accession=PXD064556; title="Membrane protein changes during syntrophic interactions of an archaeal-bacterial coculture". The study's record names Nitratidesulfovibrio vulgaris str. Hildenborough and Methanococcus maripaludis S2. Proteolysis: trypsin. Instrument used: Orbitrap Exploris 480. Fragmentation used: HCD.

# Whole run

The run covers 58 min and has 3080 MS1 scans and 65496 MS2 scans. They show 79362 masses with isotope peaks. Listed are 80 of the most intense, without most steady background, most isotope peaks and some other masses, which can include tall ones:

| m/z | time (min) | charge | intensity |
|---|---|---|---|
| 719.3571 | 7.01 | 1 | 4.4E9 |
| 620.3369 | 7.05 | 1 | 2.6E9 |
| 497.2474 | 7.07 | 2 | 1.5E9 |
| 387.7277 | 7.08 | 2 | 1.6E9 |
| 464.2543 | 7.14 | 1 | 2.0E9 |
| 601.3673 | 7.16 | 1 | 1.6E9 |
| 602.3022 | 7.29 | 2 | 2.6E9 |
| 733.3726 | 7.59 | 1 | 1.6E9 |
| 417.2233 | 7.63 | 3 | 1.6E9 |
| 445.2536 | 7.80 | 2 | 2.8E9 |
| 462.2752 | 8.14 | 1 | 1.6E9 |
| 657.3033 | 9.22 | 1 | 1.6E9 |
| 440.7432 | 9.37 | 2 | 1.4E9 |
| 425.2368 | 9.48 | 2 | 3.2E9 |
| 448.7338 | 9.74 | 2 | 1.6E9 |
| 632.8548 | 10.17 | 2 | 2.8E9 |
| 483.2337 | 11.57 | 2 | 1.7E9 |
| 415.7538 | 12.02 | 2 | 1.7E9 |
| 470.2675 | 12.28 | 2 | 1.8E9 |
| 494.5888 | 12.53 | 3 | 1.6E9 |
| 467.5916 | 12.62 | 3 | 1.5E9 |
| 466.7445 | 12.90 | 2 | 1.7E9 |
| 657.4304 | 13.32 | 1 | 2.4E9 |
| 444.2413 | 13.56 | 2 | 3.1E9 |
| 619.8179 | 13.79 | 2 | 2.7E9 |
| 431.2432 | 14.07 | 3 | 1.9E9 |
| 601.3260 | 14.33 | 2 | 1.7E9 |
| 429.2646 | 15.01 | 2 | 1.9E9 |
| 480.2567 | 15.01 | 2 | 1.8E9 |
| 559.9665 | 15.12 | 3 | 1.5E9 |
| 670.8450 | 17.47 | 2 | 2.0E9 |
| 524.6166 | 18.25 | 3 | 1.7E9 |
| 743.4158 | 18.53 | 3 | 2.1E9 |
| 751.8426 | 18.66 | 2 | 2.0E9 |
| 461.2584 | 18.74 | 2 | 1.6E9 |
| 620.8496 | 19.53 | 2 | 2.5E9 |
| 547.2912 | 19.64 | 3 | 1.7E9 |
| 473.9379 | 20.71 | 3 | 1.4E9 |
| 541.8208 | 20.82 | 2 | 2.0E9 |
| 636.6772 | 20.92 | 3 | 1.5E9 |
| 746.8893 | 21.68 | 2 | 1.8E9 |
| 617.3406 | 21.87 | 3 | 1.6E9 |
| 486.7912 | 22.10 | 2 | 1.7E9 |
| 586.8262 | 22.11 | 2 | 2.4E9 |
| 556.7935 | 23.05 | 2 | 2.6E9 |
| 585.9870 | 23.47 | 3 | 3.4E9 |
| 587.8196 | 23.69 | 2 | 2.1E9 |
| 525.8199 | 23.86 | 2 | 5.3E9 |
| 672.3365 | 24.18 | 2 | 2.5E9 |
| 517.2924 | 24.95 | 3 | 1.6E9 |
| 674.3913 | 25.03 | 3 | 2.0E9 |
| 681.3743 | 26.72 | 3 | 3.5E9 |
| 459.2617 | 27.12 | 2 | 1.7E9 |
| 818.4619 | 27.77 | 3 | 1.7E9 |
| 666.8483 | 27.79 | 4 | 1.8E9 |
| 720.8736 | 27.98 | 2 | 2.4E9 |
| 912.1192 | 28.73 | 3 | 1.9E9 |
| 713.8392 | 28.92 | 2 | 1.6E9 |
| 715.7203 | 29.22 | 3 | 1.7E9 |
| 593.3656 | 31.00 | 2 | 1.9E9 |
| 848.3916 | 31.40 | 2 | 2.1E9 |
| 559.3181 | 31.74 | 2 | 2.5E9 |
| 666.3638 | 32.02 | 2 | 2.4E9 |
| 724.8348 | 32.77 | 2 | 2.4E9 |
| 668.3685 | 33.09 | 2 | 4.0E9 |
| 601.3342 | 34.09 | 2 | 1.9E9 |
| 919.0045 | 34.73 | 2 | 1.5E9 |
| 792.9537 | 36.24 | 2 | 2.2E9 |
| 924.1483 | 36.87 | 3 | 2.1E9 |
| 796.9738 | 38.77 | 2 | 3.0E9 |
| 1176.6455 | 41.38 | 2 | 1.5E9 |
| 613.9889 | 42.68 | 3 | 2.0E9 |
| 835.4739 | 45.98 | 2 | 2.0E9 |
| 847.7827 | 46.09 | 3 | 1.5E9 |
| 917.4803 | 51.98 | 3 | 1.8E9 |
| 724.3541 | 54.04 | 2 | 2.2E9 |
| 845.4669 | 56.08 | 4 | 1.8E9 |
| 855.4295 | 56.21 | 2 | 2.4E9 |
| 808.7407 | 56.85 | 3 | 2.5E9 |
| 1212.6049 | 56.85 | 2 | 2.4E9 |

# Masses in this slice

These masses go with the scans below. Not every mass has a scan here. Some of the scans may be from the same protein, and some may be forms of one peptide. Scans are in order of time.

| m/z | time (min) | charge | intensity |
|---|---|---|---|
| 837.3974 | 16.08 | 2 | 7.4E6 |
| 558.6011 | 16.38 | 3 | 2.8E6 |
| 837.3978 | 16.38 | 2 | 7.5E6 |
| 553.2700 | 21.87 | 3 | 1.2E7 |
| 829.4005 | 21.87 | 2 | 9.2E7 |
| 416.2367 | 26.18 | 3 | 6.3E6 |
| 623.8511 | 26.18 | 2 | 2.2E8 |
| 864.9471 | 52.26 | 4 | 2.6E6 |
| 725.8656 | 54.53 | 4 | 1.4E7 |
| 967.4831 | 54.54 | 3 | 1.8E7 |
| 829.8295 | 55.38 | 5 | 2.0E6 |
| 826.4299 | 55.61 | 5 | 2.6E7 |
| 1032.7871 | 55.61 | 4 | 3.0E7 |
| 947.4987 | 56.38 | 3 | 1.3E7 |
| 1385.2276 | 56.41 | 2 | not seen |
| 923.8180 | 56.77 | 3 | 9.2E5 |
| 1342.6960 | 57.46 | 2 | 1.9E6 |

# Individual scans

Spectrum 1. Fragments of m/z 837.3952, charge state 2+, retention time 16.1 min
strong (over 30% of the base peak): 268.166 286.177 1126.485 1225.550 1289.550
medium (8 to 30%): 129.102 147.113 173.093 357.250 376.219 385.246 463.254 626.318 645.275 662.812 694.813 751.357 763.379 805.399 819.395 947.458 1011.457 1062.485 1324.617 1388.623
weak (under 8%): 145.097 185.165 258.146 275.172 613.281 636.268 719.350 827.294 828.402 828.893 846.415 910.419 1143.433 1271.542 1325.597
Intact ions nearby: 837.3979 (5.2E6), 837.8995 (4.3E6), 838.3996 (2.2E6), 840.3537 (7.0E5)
Best match: ATIVYDTM(+15.99)HYSTQK - 0.99
Peak identities:
129.102 → y1-H2O
145.097 → a2
147.113 → y1
173.093 → b2
258.146 → y2-NH3
268.166 → b3-H2O
275.172 → y2
286.177 → b3
357.250 → a4
376.219 → y3
385.246 → b4
463.254 → y4
613.281 → y10-CH4SO++
626.318 → y5
636.268 → y10-H2O++
645.275 → y10++
662.812 → y11-CH4SO++
694.813 → y11++
751.357 → y12++
763.379 → y6
805.399 → precursor-CH4SO++
828.402 → precursor-H2O++
828.893 → precursor-NH3++
846.415 → y7-CH4SO
910.419 → y7
947.458 → y8-CH4SO
1011.457 → y8
1062.485 → y9-CH4SO
1126.485 → y9
1225.550 → y10-CH4SO
1271.542 → y10-H2O
1289.550 → y10
1324.617 → y11-CH4SO
1388.623 → y11

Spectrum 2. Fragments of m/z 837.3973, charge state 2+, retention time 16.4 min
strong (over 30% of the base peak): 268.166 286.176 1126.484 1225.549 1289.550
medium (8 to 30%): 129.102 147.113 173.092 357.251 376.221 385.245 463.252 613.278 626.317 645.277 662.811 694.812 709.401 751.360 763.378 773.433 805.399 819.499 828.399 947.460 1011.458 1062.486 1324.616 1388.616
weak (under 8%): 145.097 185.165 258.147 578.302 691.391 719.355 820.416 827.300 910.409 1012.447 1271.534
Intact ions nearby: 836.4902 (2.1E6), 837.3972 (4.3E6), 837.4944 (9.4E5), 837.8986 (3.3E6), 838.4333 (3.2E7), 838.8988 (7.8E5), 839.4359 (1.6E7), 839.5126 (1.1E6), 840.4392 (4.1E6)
The same precursor as scan 1 and at about the same time. The peaks in common include that scan's y7, y8, y9, y10, y10++, y11, y11++ and y12++.
Best match: ATIVYDTM(+15.99)HYSTQK - 0.99
Peak identities:
129.102 → y1-H2O
145.097 → a2
147.113 → y1
173.092 → b2
258.147 → y2-NH3
268.166 → b3-H2O
286.176 → b3
357.251 → a4
376.221 → y3
385.245 → b4
463.252 → y4
613.278 → y10-CH4SO++
626.317 → y5
645.277 → y10++
662.811 → y11-CH4SO++
694.812 → y11++
719.355 → y12-CH4SO++
751.360 → y12++
763.378 → y6
805.399 → precursor-CH4SO++
828.399 → precursor-H2O++
910.409 → y7
947.460 → y8-CH4SO
1011.458 → y8
1062.486 → y9-CH4SO
1126.484 → y9
1225.549 → y10-CH4SO
1271.534 → y10-H2O
1289.550 → y10
1324.616 → y11-CH4SO
1388.616 → y11

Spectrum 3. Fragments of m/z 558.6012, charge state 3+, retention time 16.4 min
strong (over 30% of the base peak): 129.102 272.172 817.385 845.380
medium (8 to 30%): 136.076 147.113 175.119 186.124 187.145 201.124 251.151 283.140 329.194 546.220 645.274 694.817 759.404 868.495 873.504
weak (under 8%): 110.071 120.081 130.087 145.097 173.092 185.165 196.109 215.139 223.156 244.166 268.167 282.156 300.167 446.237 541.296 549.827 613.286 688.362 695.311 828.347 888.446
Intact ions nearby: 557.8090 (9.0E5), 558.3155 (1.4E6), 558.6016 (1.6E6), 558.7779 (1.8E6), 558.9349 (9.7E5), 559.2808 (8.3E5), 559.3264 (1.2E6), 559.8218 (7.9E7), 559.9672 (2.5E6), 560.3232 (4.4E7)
The same neutral mass as scan 2, at another charge and at about the same time. The peaks in common include that scan's b2, y1, y10++ and y11++.
Best match: ATIVYDTM(+15.99)HYSTQK - 0.90
Peak identities:
110.071 → imm H
129.102 → y1-H2O
130.087 → y1-NH3
136.076 → imm Y
145.097 → a2
147.113 → y1
173.092 → b2
268.167 → b3-H2O
645.274 → y10++
694.817 → y11++

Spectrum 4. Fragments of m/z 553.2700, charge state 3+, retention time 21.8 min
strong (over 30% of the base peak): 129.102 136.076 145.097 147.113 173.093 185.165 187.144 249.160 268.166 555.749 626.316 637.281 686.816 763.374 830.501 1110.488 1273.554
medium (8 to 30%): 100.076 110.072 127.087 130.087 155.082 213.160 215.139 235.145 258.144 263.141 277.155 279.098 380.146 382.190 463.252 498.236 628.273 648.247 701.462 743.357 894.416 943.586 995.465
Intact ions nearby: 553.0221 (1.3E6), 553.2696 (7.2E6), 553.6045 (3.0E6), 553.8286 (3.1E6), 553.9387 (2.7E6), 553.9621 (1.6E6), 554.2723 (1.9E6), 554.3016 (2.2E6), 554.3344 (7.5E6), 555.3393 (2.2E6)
Relative to scan 1, the neutral mass is about 15.99 Da lighter. Recurring here: that scan's b2, y1, y4, y5 and y6. Moved by the same mass, divided by the ion's charge: scan 1's y7 to 894.416, y8 to 995.465, y9 to 1110.488, y10 to 1273.554, y10++ to 637.281.
Best match: ATIVYDTMHYSTQK - 0.99
Peak identities:
110.072 → imm H
129.102 → y1-H2O
130.087 → y1-NH3
136.076 → imm Y
145.097 → a2
147.113 → y1
155.082 → b2-H2O
173.093 → b2
185.165 → int. IV-CO
187.144 → int. TI-CO
213.160 → int. IV
215.139 → int. TI
235.145 → int. VY-CO
258.144 → y2-NH3
263.141 → int. VY
268.166 → b3-H2O
279.098 → int. YD
380.146 → int. YDT
382.190 → y6++
463.252 → y4
498.236 → y8++
555.749 → y9++
626.316 → y5
628.273 → y10-H2O++
637.281 → y10++
686.816 → y11++
743.357 → y12++
763.374 → y6
894.416 → y7
995.465 → y8
1110.488 → y9
1273.554 → y10

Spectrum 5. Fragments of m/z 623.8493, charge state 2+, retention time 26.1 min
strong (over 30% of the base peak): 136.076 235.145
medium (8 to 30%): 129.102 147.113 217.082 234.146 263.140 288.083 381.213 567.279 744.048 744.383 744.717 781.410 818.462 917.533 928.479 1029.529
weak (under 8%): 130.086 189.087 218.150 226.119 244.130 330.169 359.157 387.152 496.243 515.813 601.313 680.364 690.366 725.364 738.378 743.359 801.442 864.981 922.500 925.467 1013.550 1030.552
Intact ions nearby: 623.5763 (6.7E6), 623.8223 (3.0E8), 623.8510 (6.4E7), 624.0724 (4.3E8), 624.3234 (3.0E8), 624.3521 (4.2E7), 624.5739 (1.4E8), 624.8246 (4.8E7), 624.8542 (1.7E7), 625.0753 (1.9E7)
Best match: SEIVKDILDSK - 0.99
Peak identities:
129.102 → y1-H2O
130.086 → y1-NH3
147.113 → y1
189.087 → a2
217.082 → b2
234.146 → y2
330.169 → b3
515.813 → y9++
690.366 → y6
801.442 → y7-NH3
818.462 → y7
917.533 → y8
1013.550 → b9
Further peaks fit a co-eluting peptide: YVGDDVDKISKDKTFTIADYAK, 4+, precursor 623.82. Ions: y2 218.150, b2 263.140, y3 381.213, y4 496.243, y5 567.279, y6 680.364, y7 781.410, y8 928.479, y9 1029.529

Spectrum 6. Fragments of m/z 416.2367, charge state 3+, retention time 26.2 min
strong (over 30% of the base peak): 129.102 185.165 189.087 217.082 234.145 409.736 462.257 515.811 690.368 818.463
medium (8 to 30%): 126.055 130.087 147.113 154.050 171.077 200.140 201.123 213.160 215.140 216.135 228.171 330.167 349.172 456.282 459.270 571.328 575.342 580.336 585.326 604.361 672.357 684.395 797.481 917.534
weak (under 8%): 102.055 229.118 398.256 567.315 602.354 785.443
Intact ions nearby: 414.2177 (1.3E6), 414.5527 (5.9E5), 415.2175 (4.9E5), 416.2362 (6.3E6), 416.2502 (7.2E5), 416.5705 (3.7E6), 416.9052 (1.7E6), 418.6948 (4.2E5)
The same neutral mass as scan 5, at another charge and at about the same time. Recurring here: that scan's b2, b3, y1, y2, y6, y7, y8 and y9++.
Best match: SEIVKDILDSK - 0.99
Peak identities:
102.055 → imm E
129.102 → y1-H2O
130.087 → y1-NH3
147.113 → y1
185.165 → int. IV-CO
189.087 → a2
201.123 → int. DI-CO
213.160 → int. IV
216.135 → y2-H2O
217.082 → b2
228.171 → int. VK
229.118 → int. DI
234.145 → y2
330.167 → b3
349.172 → y3
409.736 → y7++
456.282 → int. IVKD
459.270 → y8++
462.257 → y4
515.811 → y9++
571.328 → y10-H2O++
575.342 → y5
580.336 → y10++
672.357 → b6
690.368 → y6
785.443 → b7
818.463 → y7
917.534 → y8

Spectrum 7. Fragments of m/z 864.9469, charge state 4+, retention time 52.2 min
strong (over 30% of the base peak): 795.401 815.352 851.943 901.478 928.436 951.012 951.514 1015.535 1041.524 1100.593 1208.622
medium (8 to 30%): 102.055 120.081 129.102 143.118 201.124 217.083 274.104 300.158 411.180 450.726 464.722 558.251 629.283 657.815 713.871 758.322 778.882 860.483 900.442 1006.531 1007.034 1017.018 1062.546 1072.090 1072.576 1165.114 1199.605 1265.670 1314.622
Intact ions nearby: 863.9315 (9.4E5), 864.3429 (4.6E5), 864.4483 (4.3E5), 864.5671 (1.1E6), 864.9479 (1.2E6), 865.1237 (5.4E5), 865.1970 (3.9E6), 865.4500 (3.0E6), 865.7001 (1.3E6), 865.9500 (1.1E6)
Best match: MAHAFAEGLLSEGIEVVIYNLHSDERSEIVK - 0.99
Peak identities:
102.055 → imm E
120.081 → imm F
129.102 → y1-H2O
201.124 → int. LS
217.083 → int. SE
274.104 → int. SEG
300.158 → int. EGL
411.180 → b4
464.722 → b9++
558.251 → b5
629.283 → b6
657.815 → b13++
713.871 → y12++
758.322 → b7
778.882 → b15++
795.401 → y13++
815.352 → b8
851.943 → y14++
860.483 → y7
900.442 → a9
901.478 → y15++
928.436 → b9
951.012 → y16++
951.514 → y16++ iso1
1006.531 → y17-H2O++
1007.034 → y17-H2O++ iso1
1015.535 → y17++
1041.524 → b10
1062.546 → y9
1072.090 → y18++
1100.593 → y19++
1165.114 → y20++
1199.605 → y10
1208.622 → y21++
1314.622 → b13

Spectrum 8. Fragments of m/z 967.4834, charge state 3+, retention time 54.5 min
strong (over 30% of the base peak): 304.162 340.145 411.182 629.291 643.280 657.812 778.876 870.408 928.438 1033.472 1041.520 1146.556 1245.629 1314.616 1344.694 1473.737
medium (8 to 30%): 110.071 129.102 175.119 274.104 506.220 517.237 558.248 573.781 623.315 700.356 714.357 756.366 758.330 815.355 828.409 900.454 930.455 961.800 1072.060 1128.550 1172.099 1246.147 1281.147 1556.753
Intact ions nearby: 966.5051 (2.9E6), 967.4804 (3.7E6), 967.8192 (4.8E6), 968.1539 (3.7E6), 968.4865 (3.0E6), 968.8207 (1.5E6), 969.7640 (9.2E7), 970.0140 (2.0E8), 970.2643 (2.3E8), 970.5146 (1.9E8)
Compared with scan 7, the neutral mass is about 556.33 Da lighter. Shared peaks include scan 7's b6, b7, b8, b9, b10, b13, b13++ and b15++. Moved by the same mass, divided by the ion's charge: that scan's y9 to 506.220 (y4 here), y10 to 643.280 (y5 here), y13++ to 517.237 (y8++ here), y14++ to 573.781 (y9++ here), y15++ to 623.315 (y10++ here).
Best match: MAHAFAEGLLSEGIEVVIYNLHSDER - 0.99
Peak identities:
110.071 → imm H
175.119 → y1
274.104 → int. SEG
304.162 → y2
340.145 → b3
411.182 → b4
506.220 → y4
517.237 → y8++
558.248 → b5
573.781 → y9++
623.315 → y10++
629.291 → b6
643.280 → y5
657.812 → b13++
714.357 → b14++
756.366 → y6
758.330 → b7
778.876 → b15++
815.355 → b8
828.409 → b16++
870.408 → y7
928.438 → b9
930.455 → y16++
961.800 → precursor-NH3+++
1033.472 → y8
1041.520 → b10
1072.060 → y19++
1128.550 → b11
1146.556 → y9
1172.099 → y21++
1245.629 → y10
1281.147 → y23++
1314.616 → b13
1344.694 → y11
1473.737 → y12
1556.753 → b15

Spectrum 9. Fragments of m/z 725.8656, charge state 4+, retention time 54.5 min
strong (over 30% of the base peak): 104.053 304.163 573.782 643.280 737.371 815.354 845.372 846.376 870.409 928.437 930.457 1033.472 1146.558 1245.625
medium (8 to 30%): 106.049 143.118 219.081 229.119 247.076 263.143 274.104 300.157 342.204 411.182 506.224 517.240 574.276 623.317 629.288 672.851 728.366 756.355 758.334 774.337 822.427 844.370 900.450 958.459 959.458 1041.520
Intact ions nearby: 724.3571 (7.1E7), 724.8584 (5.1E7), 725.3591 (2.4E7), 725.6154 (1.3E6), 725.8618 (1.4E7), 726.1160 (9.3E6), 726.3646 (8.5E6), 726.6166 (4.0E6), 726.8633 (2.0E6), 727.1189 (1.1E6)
The same neutral mass as scan 8, in a different charge state and at about the same time. The peaks in common include scan 8's y7, y8, y8++, y9, y9++, y10, y10++ and y16++.
Best match: MAHAFAEGLLSEGIEVVIYNLHSDER - 0.99
Peak identities:
104.053 → imm M
229.119 → int. EV
274.104 → int. SEG
300.157 → int. EGL
304.163 → y2
342.204 → int. IEV
411.182 → b4
506.224 → y4
517.240 → y8++
573.782 → y9++
623.317 → y10++
629.288 → b6
643.280 → y5
672.851 → y11++
728.366 → y12-H2O++
737.371 → y12++
758.334 → b7
815.354 → b8
822.427 → y14++
870.409 → y7
928.437 → b9
930.457 → y16++
1033.472 → y8
1041.520 → b10
1146.558 → y9
1245.625 → y10

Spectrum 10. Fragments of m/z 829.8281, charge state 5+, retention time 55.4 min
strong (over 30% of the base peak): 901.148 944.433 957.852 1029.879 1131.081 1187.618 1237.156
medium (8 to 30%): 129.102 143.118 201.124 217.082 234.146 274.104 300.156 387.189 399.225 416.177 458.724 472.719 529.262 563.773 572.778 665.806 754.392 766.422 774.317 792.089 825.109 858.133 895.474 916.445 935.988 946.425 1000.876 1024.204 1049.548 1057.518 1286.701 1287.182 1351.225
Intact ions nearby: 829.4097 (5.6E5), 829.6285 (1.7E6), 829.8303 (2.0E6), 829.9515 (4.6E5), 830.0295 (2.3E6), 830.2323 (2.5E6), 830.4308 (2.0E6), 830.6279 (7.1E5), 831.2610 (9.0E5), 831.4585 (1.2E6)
Best match: MAH(+15.99)AFAEGLLSEGIEVVIYNLHSDERSEIVKDILDSK isolated at M+1 - 0.55 or M(+15.99)AHAFAEGLLSEGIEVVIYNLHSDERSEIVKDILDSK isolated at M+1 - 0.35
The doubt is over which residue is modified.
Peak identities under the best match:
129.102 → y1-H2O
201.124 → int. LS
217.082 → int. SE
234.146 → y2
274.104 → int. SEG
300.156 → int. EGL
387.189 → int. LSEG
399.225 → int. GIEV
416.177 → b8++
472.719 → b9++
529.262 → b10++
563.773 → b11-H2O++
572.778 → b11++
665.806 → b13++
754.392 → y19+++
766.422 → y13++
774.317 → b7
792.089 → y20+++
825.109 → y21+++
858.133 → y22+++
901.148 → y23+++
916.445 → a9
935.988 → y16++
944.433 → b9
957.852 → y25+++
1029.879 → y27+++
1049.548 → y18++
1057.518 → b10
1131.081 → y19++
1187.618 → y20++
1237.156 → y21++
1286.701 → y22++
1351.225 → y23++

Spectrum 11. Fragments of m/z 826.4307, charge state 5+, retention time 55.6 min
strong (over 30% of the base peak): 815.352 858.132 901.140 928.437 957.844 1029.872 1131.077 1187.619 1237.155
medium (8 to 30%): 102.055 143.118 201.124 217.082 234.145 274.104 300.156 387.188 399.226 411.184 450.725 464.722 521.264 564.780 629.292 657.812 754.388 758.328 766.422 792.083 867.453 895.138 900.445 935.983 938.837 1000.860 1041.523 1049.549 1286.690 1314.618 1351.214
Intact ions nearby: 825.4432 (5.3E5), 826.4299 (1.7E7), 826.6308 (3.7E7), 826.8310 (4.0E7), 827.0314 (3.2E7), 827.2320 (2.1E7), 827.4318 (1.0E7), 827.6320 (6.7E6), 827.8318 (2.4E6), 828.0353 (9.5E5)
Compared with scan 7, this peptide measures about 671.36 Da heavier. The peaks in common include that scan's b6, b7, b8, b9, b9++, b10, b13 and b13++. Shifted by that mass, divided by the ion's charge: that scan's y12++ to 1049.549 (y18++ here), y13++ to 1131.077 (y19++ here), y14++ to 1187.619 (y20++ here), y15++ to 1237.155 (y21++ here), y16++ to 1286.690 (y22++ here).
Best match: MAHAFAEGLLSEGIEVVIYNLHSDERSEIVKDILDSK - 0.99
Peak identities:
102.055 → imm E
201.124 → int. LS
217.082 → int. SE
234.145 → y2
274.104 → int. SEG
300.156 → int. EGL
387.188 → int. LSEG
399.226 → int. GIEV
411.184 → b4
464.722 → b9++
521.264 → b10++
564.780 → b11++
629.292 → b6
657.812 → b13++
754.388 → y19+++
758.328 → b7
766.422 → y13++
792.083 → y20+++
815.352 → b8
858.132 → y22+++
867.453 → y15++
900.445 → a9
901.140 → y23+++
928.437 → b9
935.983 → y16++
938.837 → y24+++
957.844 → y25+++
1000.860 → y26+++
1029.872 → y27+++
1041.523 → b10
1049.549 → y18++
1131.077 → y19++
1187.619 → y20++
1237.155 → y21++
1286.690 → y22++
1314.618 → b13
1351.214 → y23++

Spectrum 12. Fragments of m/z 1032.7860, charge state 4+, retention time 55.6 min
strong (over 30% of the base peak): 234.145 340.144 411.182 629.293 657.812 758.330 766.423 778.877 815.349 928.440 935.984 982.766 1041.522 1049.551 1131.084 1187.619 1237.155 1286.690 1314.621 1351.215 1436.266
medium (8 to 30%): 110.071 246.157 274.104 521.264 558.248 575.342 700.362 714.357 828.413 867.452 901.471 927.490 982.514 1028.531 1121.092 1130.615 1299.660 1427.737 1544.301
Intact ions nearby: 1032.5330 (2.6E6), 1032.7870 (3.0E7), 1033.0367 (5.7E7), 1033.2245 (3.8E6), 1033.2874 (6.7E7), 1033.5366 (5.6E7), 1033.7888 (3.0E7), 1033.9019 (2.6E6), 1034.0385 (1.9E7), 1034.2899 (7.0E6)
Same neutral mass as scan 11, in a different charge state and at about the same time. Recurring here: scan 11's y15++, y16++, y18++, y19++, y20++, y21++, y22++ and y23++.
Best match: MAHAFAEGLLSEGIEVVIYNLHSDERSEIVKDILDSK - 0.99
Peak identities:
110.071 → imm H
234.145 → y2
274.104 → int. SEG
340.144 → b3
411.182 → b4
521.264 → b10++
558.248 → b5
575.342 → y5
629.293 → b6
657.812 → b13++
714.357 → b14++
758.330 → b7
766.423 → y13++
778.877 → b15++
815.349 → b8
828.413 → b16++
867.452 → y15++
928.440 → b9
935.984 → y16++
1028.531 → precursor-NH3++++
1041.522 → b10
1049.551 → y18++
1131.084 → y19++
1187.619 → y20++
1237.155 → y21++
1286.690 → y22++
1314.621 → b13
1351.215 → y23++
1427.737 → y25-NH3++
1436.266 → y25++
1544.301 → y27++

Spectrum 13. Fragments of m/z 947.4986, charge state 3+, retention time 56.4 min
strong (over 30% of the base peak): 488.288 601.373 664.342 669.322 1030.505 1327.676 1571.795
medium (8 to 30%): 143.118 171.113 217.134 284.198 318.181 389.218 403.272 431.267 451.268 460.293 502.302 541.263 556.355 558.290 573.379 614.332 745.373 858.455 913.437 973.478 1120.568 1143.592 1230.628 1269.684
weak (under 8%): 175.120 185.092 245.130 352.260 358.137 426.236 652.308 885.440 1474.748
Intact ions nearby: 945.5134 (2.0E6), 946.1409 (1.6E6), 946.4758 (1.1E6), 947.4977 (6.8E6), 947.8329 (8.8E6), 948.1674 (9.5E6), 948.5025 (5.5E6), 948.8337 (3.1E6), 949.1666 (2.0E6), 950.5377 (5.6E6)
Best match: AVLFGIPTINDQPFPSIGDLMYYLR - 0.99
Peak identities:
143.118 → a2
171.113 → b2
175.120 → y1
185.092 → int. PS
217.134 → int. PF-CO
245.130 → int. PF
284.198 → b3
318.181 → int. LFG
358.137 → int. NDQ
403.272 → a4
426.236 → int. PTIN
431.267 → b4
451.268 → y3
460.293 → a5
488.288 → b5
541.263 → int. PTIND
573.379 → a6
601.373 → b6
614.332 → y4
664.342 → y11++
669.322 → int. PTINDQ
745.373 → y5
858.455 → y6
973.478 → y7
1030.505 → y8
1120.568 → y19++
1143.592 → y9
1230.628 → y10
1269.684 → b12
1327.676 → y11
1474.748 → y12
1571.795 → y13

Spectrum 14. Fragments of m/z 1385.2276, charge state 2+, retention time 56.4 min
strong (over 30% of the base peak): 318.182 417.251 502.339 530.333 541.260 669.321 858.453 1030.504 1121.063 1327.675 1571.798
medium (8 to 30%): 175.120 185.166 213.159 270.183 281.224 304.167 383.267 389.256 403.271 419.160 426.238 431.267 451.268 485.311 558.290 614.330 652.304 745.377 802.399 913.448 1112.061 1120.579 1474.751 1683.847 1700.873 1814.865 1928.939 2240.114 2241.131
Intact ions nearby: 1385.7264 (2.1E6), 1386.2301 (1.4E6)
Compared with scan 13, the neutral mass is about 71.03 Da lighter. Recurring here: scan 13's y3, y4, y5, y6, y8, y11, y12 and y13. Shifted by that mass: scan 13's b3 to 213.159 (b2 here), b5 to 417.251 (b4 here), b6 to 530.333 (b5 here).
Best match: VLFGIPTINDQPFPSIGDLMYYLR - 0.99
Peak identities:
175.120 → y1
185.166 → a2
213.159 → b2
318.182 → int. LFG
389.256 → a4
417.251 → b4
426.238 → int. PTIN
431.267 → int. LFGI
451.268 → y3
502.339 → a5
530.333 → b5
541.260 → int. PTIND
614.330 → y4
669.321 → int. PTINDQ
745.377 → y5
858.453 → y6
1030.504 → y8
1112.061 → y19-NH3++
1327.675 → y11
1474.751 → y12
1571.798 → y13
1814.865 → y15
1928.939 → y16
2240.114 → y19
2241.131 → y19 iso1

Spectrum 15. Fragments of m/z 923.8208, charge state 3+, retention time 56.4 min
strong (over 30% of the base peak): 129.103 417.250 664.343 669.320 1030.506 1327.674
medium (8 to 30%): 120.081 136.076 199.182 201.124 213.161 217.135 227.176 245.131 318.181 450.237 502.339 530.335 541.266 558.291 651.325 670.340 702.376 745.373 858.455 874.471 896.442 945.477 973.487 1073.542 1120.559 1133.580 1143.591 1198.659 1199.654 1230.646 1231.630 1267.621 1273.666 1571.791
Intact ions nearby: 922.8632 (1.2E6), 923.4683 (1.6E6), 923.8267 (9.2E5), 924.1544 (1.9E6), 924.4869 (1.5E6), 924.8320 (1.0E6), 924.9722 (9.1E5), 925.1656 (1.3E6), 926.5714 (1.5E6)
Same neutral mass as scan 14, at another charge and at about the same time. Recurring here: that scan's b2, b4, b5, y5, y6, y8, y11 and y13.
Best match: VLFGIPTINDQPFPSIGDLMYYLR - 0.90
Peak identities:
120.081 → imm F
136.076 → imm Y
201.124 → int. SI
213.161 → b2
217.135 → int. PF-CO
245.131 → int. PF
318.181 → int. LFG
417.250 → b4
502.339 → a5
530.335 → b5
541.266 → int. PTIND
664.343 → y11++
669.320 → int. PTINDQ
745.373 → y5
858.455 → y6
973.487 → y7
1030.506 → y8
1120.559 → y19++
1143.591 → y9
1198.659 → b11
1199.654 → b11 iso1
1327.674 → y11
1571.791 → y13

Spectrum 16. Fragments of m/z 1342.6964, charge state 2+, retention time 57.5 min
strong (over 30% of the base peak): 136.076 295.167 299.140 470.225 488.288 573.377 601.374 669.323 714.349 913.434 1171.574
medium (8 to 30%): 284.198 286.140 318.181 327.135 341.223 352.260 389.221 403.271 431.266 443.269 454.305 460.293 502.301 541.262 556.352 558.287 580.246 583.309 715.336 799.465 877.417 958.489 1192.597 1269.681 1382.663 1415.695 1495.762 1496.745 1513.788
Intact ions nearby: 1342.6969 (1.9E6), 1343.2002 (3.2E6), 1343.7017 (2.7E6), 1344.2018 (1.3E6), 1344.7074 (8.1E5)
Relative to scan 13, the neutral mass is about 156.10 Da lighter. The peaks in common include that scan's b3, b4, b5, b6 and b12. Shifted by that mass: that scan's y3 to 295.167 (y2 here), y11 to 1171.574 (y10 here), y13 to 1415.695 (y12 here).
Best match: AVLFGIPTINDQPFPSIGDLMYYL - 0.90
Peak identities:
136.076 → imm Y
284.198 → b3
286.140 → int. IGD
295.167 → y2
318.181 → int. LFG
403.271 → a4
431.266 → b4
460.293 → a5
470.225 → int. PSIGD
488.288 → b5
541.262 → int. PTIND
573.377 → a6
583.309 → int. PSIGDL
601.374 → b6
669.323 → int. PTINDQ
799.465 → b8
1171.574 → y10
1269.681 → b12
1415.695 → y12

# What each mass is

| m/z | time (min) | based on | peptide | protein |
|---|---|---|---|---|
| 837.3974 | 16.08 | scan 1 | ATIVYDTM(+15.99)HYSTQK | Flavodoxin:Beta-lactamase-like (Q6LY56) |
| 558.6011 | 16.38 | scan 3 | ATIVYDTM(+15.99)HYSTQK | Flavodoxin:Beta-lactamase-like (Q6LY56) |
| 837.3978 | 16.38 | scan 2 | ATIVYDTM(+15.99)HYSTQK | Flavodoxin:Beta-lactamase-like (Q6LY56) |
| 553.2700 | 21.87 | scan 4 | ATIVYDTMHYSTQK | Flavodoxin:Beta-lactamase-like (Q6LY56) |
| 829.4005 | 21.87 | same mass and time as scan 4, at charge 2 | ATIVYDTMHYSTQK | Flavodoxin:Beta-lactamase-like (Q6LY56) |
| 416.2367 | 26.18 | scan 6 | SEIVKDILDSK | Flavodoxin:Beta-lactamase-like (Q6LY56) |
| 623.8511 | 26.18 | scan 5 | SEIVKDILDSK | Flavodoxin:Beta-lactamase-like (Q6LY56) |
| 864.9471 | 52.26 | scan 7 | MAHAFAEGLLSEGIEVVIYNLHSDERSEIVK | Flavodoxin:Beta-lactamase-like (Q6LY56) |
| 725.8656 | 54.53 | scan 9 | MAHAFAEGLLSEGIEVVIYNLHSDER | Flavodoxin:Beta-lactamase-like (Q6LY56) |
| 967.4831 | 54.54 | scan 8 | MAHAFAEGLLSEGIEVVIYNLHSDER | Flavodoxin:Beta-lactamase-like (Q6LY56) |
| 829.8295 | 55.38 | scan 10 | MAH(+15.99)AFAEGLLSEGIEVVIYNLHSDERSEIVKDILDSK isolated at M+1 (site uncertain) | Flavodoxin:Beta-lactamase-like (Q6LY56) |
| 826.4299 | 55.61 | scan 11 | MAHAFAEGLLSEGIEVVIYNLHSDERSEIVKDILDSK | Flavodoxin:Beta-lactamase-like (Q6LY56) |
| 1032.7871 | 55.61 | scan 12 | MAHAFAEGLLSEGIEVVIYNLHSDERSEIVKDILDSK | Flavodoxin:Beta-lactamase-like (Q6LY56) |
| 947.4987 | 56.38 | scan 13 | AVLFGIPTINDQPFPSIGDLMYYLR | Flavodoxin:Beta-lactamase-like (Q6LY56) |
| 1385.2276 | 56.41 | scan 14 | VLFGIPTINDQPFPSIGDLMYYLR | Flavodoxin:Beta-lactamase-like (Q6LY56) |
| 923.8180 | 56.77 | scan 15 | VLFGIPTINDQPFPSIGDLMYYLR | Flavodoxin:Beta-lactamase-like (Q6LY56) |
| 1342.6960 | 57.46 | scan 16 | AVLFGIPTINDQPFPSIGDLMYYL | Flavodoxin:Beta-lactamase-like (Q6LY56) |

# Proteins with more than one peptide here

- Scans 1, 2, 3, 4, 5, 6, 7, 8, 9, 10, 11, 12, 13, 14, 15 and 16: 8 peptides of Flavodoxin:Beta-lactamase-like (MMP1135, Q6LY56). These scans cover residues 260-335 of its 406 residues.